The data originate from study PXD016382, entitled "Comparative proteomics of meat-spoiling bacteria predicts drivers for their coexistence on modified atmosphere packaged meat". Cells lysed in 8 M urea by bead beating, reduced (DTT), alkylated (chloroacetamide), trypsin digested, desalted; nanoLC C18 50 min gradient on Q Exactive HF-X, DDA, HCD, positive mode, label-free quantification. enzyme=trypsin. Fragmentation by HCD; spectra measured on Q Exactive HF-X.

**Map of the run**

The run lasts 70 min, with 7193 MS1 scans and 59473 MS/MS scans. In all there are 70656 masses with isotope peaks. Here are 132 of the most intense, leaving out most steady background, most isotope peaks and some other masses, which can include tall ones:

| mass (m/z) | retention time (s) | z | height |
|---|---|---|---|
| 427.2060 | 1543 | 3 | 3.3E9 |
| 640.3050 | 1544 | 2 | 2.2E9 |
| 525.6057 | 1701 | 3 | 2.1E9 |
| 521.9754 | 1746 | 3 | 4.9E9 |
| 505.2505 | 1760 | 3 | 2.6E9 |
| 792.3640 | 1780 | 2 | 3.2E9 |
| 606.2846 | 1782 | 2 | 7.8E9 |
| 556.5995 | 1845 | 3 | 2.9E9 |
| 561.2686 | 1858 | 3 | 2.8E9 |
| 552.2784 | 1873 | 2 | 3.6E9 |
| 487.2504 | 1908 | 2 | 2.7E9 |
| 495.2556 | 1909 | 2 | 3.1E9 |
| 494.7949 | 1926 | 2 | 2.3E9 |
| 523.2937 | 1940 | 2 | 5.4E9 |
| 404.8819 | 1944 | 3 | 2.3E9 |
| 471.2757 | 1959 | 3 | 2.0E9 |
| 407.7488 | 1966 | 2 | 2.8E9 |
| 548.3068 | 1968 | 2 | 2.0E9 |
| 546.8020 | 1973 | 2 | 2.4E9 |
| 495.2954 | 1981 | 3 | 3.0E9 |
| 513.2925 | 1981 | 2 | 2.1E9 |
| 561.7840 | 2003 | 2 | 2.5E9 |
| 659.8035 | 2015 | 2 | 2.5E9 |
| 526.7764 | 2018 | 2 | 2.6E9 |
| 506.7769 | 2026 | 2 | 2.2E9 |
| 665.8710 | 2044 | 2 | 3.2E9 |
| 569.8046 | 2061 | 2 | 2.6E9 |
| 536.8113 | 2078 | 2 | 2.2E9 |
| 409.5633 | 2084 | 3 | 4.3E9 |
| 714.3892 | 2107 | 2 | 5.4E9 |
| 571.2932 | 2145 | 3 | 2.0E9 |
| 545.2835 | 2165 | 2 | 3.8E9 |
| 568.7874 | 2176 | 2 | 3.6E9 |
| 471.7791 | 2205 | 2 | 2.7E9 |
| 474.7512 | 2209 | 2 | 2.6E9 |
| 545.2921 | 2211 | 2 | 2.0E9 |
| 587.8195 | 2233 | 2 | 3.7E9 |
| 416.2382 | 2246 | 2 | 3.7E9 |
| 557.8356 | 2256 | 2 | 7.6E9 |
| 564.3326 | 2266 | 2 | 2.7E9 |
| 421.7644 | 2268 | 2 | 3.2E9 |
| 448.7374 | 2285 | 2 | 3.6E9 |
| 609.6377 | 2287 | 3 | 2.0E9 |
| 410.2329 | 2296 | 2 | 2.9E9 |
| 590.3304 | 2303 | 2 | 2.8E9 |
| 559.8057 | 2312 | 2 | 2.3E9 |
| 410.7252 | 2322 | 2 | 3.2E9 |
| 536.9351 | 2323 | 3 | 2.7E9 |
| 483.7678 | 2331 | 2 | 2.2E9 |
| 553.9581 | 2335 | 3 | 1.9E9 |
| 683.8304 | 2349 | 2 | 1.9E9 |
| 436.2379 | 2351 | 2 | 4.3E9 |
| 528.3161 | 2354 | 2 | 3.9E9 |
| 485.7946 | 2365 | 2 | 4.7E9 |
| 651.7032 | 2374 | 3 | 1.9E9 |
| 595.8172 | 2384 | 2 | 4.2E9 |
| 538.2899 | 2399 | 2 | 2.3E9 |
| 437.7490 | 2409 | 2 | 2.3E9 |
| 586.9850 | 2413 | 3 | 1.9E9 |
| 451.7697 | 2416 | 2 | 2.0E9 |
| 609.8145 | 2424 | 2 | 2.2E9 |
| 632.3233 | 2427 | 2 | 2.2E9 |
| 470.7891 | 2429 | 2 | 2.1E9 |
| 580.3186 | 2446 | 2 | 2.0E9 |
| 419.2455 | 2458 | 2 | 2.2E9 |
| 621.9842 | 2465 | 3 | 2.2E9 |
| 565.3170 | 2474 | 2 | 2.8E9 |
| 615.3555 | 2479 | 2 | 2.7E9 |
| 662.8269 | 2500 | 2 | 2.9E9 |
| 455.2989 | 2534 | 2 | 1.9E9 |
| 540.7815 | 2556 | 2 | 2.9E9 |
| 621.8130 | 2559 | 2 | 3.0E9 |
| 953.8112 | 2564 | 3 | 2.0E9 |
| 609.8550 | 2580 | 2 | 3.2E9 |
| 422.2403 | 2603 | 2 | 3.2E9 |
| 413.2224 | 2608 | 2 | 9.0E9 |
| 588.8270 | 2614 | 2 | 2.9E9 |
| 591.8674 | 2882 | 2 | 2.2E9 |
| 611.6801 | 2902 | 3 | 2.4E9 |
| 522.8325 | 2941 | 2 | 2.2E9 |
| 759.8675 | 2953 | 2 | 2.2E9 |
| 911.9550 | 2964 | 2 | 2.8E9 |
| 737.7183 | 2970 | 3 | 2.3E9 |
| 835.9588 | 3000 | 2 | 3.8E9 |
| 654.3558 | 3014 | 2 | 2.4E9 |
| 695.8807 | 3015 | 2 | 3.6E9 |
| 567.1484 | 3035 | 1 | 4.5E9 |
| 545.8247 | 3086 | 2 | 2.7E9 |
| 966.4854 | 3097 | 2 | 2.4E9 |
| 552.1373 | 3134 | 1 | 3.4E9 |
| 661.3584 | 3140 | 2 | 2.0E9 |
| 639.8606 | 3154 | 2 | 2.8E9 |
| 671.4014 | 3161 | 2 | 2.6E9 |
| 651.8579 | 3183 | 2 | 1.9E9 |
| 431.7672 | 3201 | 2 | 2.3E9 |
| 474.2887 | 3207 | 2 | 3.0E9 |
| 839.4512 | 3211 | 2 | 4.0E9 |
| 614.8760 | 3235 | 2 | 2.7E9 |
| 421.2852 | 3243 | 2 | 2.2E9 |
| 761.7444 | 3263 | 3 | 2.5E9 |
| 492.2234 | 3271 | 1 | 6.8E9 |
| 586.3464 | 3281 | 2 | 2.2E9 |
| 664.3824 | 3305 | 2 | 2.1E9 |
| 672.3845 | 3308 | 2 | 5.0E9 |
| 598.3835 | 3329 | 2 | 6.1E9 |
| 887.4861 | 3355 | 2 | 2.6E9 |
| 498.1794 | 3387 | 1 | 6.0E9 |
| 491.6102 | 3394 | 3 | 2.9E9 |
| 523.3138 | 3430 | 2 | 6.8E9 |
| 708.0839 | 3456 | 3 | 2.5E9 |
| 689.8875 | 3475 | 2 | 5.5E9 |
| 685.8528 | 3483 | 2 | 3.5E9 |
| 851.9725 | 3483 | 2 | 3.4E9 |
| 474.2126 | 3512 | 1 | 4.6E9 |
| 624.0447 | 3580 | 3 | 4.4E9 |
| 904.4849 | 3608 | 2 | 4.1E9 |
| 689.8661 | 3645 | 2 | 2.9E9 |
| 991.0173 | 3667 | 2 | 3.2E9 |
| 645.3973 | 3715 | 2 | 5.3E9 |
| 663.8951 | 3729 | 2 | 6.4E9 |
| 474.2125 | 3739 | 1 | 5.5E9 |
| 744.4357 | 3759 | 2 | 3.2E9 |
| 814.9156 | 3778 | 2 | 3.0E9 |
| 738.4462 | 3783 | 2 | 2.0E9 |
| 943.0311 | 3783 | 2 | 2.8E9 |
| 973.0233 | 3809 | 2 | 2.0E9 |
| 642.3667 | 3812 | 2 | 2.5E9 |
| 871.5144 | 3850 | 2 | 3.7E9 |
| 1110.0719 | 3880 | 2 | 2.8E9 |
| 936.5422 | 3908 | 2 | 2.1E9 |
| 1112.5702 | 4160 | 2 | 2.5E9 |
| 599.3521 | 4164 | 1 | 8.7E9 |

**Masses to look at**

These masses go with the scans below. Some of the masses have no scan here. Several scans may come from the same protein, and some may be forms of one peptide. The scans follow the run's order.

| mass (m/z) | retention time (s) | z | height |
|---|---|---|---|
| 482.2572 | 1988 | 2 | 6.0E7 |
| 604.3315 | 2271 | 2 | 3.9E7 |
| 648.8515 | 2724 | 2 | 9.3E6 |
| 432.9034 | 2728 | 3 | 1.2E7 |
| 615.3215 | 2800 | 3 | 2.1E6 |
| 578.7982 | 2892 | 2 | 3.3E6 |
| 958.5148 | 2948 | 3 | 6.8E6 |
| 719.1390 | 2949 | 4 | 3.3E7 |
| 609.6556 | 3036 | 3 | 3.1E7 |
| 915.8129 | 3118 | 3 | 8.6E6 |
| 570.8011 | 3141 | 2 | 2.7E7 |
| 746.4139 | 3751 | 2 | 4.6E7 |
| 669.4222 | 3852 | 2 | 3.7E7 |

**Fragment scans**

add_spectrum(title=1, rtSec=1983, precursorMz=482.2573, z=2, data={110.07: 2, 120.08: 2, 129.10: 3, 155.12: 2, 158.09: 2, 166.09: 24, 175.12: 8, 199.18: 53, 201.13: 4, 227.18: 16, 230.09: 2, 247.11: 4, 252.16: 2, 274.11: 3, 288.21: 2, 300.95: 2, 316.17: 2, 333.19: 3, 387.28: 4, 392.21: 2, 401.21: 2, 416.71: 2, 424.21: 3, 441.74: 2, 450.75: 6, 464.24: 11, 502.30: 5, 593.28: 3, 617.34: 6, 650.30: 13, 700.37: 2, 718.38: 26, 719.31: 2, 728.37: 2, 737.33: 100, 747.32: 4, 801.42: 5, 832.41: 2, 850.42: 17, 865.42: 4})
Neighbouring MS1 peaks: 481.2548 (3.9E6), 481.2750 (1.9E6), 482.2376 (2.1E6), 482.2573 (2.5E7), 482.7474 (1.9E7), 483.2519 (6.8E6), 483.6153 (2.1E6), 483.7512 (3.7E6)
Peak identities:
737.33  y_7
199.18  a_2
850.42  y_8
227.18  b_2
650.30  y_6
464.24  y_4
175.12  y_1
201.13  internal LS
593.28  y_5
333.19  y_3
274.11  internal SGE
416.71  y_8-H2O++
832.41  y_8-H2O
316.17  y_3-NH3
158.09  y_1-NH3
Likeliest peptide: ILSGEMTGR (almost certain, 99%)
Apparently also in the isolation window: VM[+15.9949]TDDVIR (2+), giving b_2 247.11, y_2 288.21, y_3 387.28, y_4 502.30, y_5 617.34, y_6 718.38, y_7 865.42

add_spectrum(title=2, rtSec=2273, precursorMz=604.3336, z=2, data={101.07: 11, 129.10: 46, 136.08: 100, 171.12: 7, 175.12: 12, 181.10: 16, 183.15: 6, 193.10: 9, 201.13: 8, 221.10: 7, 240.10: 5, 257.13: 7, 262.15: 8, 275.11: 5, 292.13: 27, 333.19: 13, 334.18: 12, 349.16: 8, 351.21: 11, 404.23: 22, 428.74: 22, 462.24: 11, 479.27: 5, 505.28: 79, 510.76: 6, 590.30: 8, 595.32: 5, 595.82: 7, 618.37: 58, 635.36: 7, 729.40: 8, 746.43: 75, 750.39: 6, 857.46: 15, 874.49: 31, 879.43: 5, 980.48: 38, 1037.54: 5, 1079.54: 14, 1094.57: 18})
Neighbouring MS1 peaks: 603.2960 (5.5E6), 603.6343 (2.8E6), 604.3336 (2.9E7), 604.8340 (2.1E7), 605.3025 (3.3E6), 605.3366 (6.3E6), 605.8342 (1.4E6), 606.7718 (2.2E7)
Peak identities:
136.08  Imm-Y
505.28  y_5
746.43  y_7
618.37  y_6
874.49  y_8
292.13  internal YQ
404.23  y_4
428.74  y_8-H2O++
1094.57  y_10
857.46  b_8-H2O
333.19  y_3
175.12  y_1
334.18  b_3
462.24  b_4
101.07  Imm-Q
193.10  internal GY-CO
590.30  b_5
729.40  y_7-NH3
262.15  y_2
349.16  internal GYQ
257.13  internal QQ
221.10  internal GY
171.12  b_2
595.82  precursor-NH3++
510.76  y_9-NH3++
1037.54  y_9
595.32  precursor-H2O++
Likeliest peptide: LGYQQITAASR (almost certain, 99%)
Apparently also in the isolation window: KVTEDFEALR (2+), giving y_5 635.36, y_6 750.39, y_7 879.43, y_8 980.48

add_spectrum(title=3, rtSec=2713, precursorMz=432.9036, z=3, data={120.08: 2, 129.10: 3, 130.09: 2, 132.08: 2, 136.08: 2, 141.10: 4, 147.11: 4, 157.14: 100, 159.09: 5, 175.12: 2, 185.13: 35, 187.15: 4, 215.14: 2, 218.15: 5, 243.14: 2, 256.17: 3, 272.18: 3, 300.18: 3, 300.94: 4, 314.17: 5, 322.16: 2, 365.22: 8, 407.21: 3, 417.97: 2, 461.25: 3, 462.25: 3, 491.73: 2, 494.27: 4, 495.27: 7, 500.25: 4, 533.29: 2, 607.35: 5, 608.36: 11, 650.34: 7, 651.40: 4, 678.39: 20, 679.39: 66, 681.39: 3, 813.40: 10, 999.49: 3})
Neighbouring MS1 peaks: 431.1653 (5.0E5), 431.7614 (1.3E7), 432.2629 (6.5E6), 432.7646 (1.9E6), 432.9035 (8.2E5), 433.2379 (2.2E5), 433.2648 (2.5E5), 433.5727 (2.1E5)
Peak identities:
157.14  a_2
185.13  b_2
813.40  y_6
650.34  y_5
159.09  Imm-W
500.25  y_7++
272.18  internal LW-CO
407.21  y_6++
300.18  internal LW
999.49  y_7
136.08  Imm-Y
175.12  y_1
491.73  y_7-NH3++
Likeliest peptide: LALWYSEMKR (almost certain, 99%)
Apparently also in the isolation window: AIALEFAK (2+), giving y_1 147.11, y_2 218.15, b_3 256.17, y_3 365.22, y_4 494.27, y_5 607.35, y_6 678.39

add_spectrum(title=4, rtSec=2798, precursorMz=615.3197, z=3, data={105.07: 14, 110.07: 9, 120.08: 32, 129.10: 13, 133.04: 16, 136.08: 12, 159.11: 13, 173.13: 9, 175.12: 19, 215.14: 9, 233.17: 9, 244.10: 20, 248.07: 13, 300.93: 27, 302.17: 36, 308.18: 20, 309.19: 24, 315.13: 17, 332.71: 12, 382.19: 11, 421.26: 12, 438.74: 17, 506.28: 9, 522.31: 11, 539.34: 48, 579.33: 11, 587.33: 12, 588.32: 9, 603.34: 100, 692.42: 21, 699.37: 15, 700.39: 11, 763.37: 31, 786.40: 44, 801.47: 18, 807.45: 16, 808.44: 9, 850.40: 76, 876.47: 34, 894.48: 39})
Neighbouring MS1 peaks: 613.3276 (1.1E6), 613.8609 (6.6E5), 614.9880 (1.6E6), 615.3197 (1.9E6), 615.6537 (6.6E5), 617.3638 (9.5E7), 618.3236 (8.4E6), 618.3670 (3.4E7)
Peak identities:
603.34  y_5
850.40  y_7
539.34  y_5-CH4SO
786.40  y_7-CH4SO
894.48  b_9
302.17  y_5++
876.47  b_9-H2O
763.37  y_6
692.42  b_7
308.18  b_3
175.12  y_1
438.74  b_9-H2O++
133.04  Imm-C(cam)
807.45  b_8
699.37  y_6-CH4SO
248.07  internal SC[+57.0215]
421.26  b_4
522.31  b_5
382.19  y_6++
579.33  b_6
506.28  y_4
110.07  Imm-H
215.14  internal LT
Likeliest peptide: GIHLTGIDSVSC[+57.0215]PM[+15.9949]ALR as its M+1 isotope (almost certain, 99%)

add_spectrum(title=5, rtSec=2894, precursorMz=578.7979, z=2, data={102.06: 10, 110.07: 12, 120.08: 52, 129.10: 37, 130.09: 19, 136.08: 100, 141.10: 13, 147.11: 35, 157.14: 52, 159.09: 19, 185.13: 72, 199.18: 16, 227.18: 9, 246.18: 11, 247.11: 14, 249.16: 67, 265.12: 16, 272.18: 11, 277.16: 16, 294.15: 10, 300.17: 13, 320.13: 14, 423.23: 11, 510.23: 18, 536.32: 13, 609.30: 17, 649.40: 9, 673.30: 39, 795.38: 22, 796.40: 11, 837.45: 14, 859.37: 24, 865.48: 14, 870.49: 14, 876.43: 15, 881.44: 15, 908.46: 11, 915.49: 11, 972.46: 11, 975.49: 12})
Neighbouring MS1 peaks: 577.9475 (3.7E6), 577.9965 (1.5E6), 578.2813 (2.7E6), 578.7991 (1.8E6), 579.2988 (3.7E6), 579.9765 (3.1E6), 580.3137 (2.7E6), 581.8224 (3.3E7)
Relative to scan 3, the neutral mass is about 140.11 Da lighter. Shared peaks include scan 3's b_2. Moved by the same mass: that scan's y_5 to 510.23 (y_4 here), y_6 to 673.30 (y_5 here), y_7 to 859.37 (y_6 here).
Peak identities:
136.08  Imm-Y
185.13  b_2
157.14  a_2
673.30  y_5
129.10  y_1-H2O
147.11  y_1
859.37  y_6
795.38  y_6-CH4SO
159.09  Imm-W
130.09  y_1-NH3
510.23  y_4
609.30  y_5-CH4SO
300.17  internal LW
908.46  y_7-CH4SO
972.46  y_7
272.18  internal LW-CO
294.15  y_2
102.06  Imm-E
Likeliest peptide: LALWYSEM[+15.9949]K (almost certain, 99%)
Apparently also in the isolation window: EYSEILFEK (2+), giving y_3 423.23, y_4 536.32, y_5 649.40, y_7 865.48

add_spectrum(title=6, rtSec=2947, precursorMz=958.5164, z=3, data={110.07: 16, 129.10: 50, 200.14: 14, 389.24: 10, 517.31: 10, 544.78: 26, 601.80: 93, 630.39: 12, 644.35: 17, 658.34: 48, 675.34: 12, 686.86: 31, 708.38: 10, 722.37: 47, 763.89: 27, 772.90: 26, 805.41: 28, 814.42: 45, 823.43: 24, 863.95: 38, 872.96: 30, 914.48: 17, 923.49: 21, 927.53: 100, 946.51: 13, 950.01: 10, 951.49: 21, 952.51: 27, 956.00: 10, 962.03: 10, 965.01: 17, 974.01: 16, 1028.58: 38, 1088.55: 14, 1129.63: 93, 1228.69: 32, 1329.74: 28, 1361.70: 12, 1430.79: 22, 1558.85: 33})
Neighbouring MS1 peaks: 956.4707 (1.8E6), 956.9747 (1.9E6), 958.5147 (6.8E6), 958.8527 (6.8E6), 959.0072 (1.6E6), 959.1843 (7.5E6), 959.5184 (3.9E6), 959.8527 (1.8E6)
Peak identities:
927.53  y_8
601.80  b_11++
1129.63  y_10
129.10  y_1-H2O
658.34  b_12++
722.37  b_14++
814.42  b_16-H2O++
1028.58  y_9
863.95  b_17-H2O++
1558.85  y_15
1228.69  y_11
686.86  b_13++
872.96  b_17++
1329.74  y_12
763.89  b_15-H2O++
952.51  precursor-H2O+++
772.90  b_15++
544.78  b_10++
823.43  b_16++
1430.79  y_13
951.49  b_9
923.49  b_18++
914.48  b_18-H2O++
965.01  b_19-H2O++
974.01  b_19++
110.07  Imm-H
1088.55  b_10
200.14  b_2
630.39  y_5
675.34  b_7
517.31  y_4
389.24  y_3
962.03  y_18++
Likeliest peptide: KATASTDYLHNIGATTVTTPAELQLEK (almost certain, 99%)

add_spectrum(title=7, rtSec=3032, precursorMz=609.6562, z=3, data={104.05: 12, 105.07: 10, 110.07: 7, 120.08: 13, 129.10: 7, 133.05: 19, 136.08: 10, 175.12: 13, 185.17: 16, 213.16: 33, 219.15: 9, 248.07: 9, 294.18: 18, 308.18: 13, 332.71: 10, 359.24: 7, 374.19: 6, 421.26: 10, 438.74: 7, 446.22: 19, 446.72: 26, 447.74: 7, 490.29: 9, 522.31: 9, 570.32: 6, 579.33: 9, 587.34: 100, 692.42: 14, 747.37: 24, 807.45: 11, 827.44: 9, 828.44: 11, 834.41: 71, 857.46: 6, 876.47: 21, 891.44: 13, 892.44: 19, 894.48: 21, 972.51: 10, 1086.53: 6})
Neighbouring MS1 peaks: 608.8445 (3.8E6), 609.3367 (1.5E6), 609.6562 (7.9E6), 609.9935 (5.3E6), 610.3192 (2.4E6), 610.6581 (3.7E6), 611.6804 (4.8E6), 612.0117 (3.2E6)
Peak identities:
587.34  y_5
834.41  y_7
747.37  y_6
894.48  b_9
876.47  b_9-H2O
133.05  Imm-C(cam)
294.18  y_5++
692.42  b_7
308.18  b_3
175.12  y_1
104.05  Imm-M
807.45  b_8
421.26  b_4
248.07  internal SC[+57.0215]
490.29  y_4
579.33  b_6
522.31  b_5
438.74  b_9-H2O++
110.07  Imm-H
447.74  b_9++
359.24  y_3
374.19  y_6++
Likeliest peptide: GIHLTGIDSVSC[+57.0215]PMALR (almost certain, 99%)

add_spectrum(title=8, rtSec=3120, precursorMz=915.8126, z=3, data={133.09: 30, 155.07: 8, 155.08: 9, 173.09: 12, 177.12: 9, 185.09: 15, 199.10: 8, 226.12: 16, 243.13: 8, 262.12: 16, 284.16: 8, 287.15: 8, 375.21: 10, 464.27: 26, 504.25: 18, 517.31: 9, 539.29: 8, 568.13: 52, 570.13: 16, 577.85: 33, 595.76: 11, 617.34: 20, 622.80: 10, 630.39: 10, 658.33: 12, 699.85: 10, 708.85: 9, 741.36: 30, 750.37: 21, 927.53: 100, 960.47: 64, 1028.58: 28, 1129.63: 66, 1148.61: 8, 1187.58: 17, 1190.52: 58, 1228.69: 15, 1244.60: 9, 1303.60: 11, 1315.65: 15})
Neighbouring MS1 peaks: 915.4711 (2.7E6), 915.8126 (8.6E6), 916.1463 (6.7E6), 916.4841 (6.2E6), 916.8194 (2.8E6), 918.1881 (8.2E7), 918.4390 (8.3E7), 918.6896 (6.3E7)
Relative to scan 6, the neutral mass is about 128.11 Da lighter. Shared peaks include that scan's y_4, y_5, y_8, y_9, y_10 and y_11. Moved by the same mass, divided by the ion's charge: that scan's b_13++ to 622.80 (b_12++ here), b_14++ to 658.33 (b_13++ here), b_15++ to 708.85 (b_14++ here).
Peak identities:
927.53  y_8
1129.63  y_10
960.47  b_9
1028.58  y_9
464.27  y_8++
750.37  b_15-H2O++
1187.58  b_11
226.12  b_3-H2O
1228.69  y_11
1315.65  b_13
173.09  b_2
658.33  b_13++
699.85  b_14-H2O++
630.39  y_5
622.80  b_12++
708.85  b_14++
155.08  b_2-H2O
517.31  y_4
1244.60  b_12
539.29  internal PAELQ
1148.61  y_21-H2O++
Likeliest peptide: ATASTDYLHNIGATTVTTPAELQLEK (highly likely, 90%)

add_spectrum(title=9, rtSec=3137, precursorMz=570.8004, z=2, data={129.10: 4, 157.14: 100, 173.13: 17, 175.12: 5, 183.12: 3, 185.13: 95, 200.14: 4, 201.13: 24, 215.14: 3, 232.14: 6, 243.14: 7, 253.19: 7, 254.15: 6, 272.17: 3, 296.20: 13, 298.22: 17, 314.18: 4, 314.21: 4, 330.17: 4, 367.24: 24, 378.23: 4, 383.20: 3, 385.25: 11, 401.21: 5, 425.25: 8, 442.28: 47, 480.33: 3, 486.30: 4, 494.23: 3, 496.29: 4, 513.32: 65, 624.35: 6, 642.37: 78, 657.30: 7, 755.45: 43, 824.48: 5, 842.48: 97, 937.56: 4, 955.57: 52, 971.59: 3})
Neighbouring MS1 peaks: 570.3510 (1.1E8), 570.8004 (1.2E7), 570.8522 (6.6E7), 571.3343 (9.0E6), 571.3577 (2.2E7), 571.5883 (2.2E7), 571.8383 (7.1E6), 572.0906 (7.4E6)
Compared with scan 5, this peptide measures about 16.00 Da lighter. Recurring here: scan 5's b_2. Shifted by that mass: that scan's y_4 to 494.23, y_5 to 657.30.
Peak identities:
157.14  a_2
185.13  b_2
298.22  b_3
657.30  y_5
494.23  y_4
Likeliest peptide: LALWYSEMK (highly likely, 95%)

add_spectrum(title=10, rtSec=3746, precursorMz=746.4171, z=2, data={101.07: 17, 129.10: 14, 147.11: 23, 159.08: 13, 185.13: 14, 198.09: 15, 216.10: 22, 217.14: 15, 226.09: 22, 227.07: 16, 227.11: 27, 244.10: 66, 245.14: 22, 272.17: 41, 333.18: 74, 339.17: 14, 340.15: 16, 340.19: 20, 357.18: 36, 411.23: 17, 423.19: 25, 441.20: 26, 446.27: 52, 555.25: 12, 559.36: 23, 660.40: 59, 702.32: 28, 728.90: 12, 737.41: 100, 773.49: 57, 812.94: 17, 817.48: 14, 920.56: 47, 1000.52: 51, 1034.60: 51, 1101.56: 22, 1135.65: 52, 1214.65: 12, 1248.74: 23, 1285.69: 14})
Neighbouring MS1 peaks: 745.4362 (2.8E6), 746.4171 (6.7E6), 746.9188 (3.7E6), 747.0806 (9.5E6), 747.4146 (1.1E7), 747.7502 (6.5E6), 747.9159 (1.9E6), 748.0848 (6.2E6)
Peak identities:
737.41  precursor-H2O++
333.18  y_3
244.10  b_2
660.40  y_6
773.49  y_7
446.27  y_4
1135.65  y_10
1034.60  y_9
920.56  y_8
357.18  b_3
702.32  b_6-NH3
441.20  b_4-NH3
1248.74  y_11
559.36  y_5
147.11  y_1
216.10  a_2
226.09  b_2-H2O
101.07  a_1
227.07  b_2-NH3
340.15  b_3-NH3
129.10  y_1-H2O
339.17  b_3-H2O
555.25  b_5-NH3
Likeliest peptide: QDLTNFLTIIGEK (almost certain, 99%)

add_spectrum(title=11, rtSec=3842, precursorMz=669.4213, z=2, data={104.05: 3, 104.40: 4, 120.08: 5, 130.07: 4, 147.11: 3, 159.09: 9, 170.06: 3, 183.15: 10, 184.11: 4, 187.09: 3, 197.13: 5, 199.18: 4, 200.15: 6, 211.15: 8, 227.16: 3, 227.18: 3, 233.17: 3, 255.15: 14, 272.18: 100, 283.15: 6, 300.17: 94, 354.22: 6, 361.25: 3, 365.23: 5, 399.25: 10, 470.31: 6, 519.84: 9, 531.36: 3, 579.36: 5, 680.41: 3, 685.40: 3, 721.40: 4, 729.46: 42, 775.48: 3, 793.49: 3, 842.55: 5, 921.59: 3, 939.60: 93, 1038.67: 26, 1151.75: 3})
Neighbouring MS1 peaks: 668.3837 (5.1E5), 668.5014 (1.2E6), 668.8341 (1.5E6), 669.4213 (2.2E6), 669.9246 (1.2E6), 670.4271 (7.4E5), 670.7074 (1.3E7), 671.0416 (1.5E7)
Peak identities:
272.18  a_2
300.17  b_2
939.60  y_9
729.46  y_7
1038.67  y_10
183.15  internal PL-CO
399.25  b_3
159.09  Imm-W
519.84  y_10++
211.15  internal PL
365.23  y_7++
197.13  internal VP
842.55  y_8
579.36  internal PLPTGL
531.36  y_5
147.11  y_1
1151.75  y_11
921.59  y_9-H2O
361.25  y_3
Likeliest peptide: WIVPLPTGLTLK (almost certain, 99%)

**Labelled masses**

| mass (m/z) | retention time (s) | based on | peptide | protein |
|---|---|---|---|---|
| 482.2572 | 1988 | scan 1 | ILSGEMTGR | Oxidoreductase (A0A7Z8CYF0) |
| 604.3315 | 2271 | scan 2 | LGYQQITAASR | Oxidoreductase (A0A7Z8CYF0) |
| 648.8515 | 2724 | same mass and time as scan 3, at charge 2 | LALWYSEMKR | Adenylosuccinate lyase (A0A7Z8D2Q6) |
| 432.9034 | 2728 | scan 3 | LALWYSEMKR | Adenylosuccinate lyase (A0A7Z8D2Q6) |
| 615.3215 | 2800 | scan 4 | GIHLTGIDSVSC[+57.0215]PM[+15.9949]ALR as its M+1 isotope | Oxidoreductase (A0A7Z8CYF0) |
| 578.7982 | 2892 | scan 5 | LALWYSEM[+15.9949]K | Adenylosuccinate lyase (A0A7Z8D2Q6) |
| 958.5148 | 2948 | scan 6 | KATASTDYLHNIGATTVTTPAELQLEK | Oxidoreductase (A0A7Z8CYF0) |
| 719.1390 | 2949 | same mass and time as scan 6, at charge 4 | KATASTDYLHNIGATTVTTPAELQLEK | Oxidoreductase (A0A7Z8CYF0) |
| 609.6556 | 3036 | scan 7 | GIHLTGIDSVSC[+57.0215]PMALR | Oxidoreductase (A0A7Z8CYF0) |
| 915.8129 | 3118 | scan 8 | ATASTDYLHNIGATTVTTPAELQLEK | Oxidoreductase (A0A7Z8CYF0) |
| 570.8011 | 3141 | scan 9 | LALWYSEMK | Adenylosuccinate lyase (A0A7Z8D2Q6) |
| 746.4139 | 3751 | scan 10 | QDLTNFLTIIGEK | Adenylosuccinate lyase (A0A7Z8D2Q6) |
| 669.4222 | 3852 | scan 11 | WIVPLPTGLTLK | Oxidoreductase (A0A7Z8CYF0) |

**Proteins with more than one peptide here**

- Scans 1, 2, 4, 6, 7, 8 and 11: 6 peptides of Oxidoreductase (CKN69_06780, A0A7Z8CYF0). These scans cover residues 118-129, 179-216, 272-288 and 324-332 of its 338 residues.
- Scans 3, 5, 9 and 10: 3 peptides of Adenylosuccinate lyase (CKN69_01630, A0A7Z8D2Q6). These scans cover residues 115-127 and 154-163 of its 432 residues.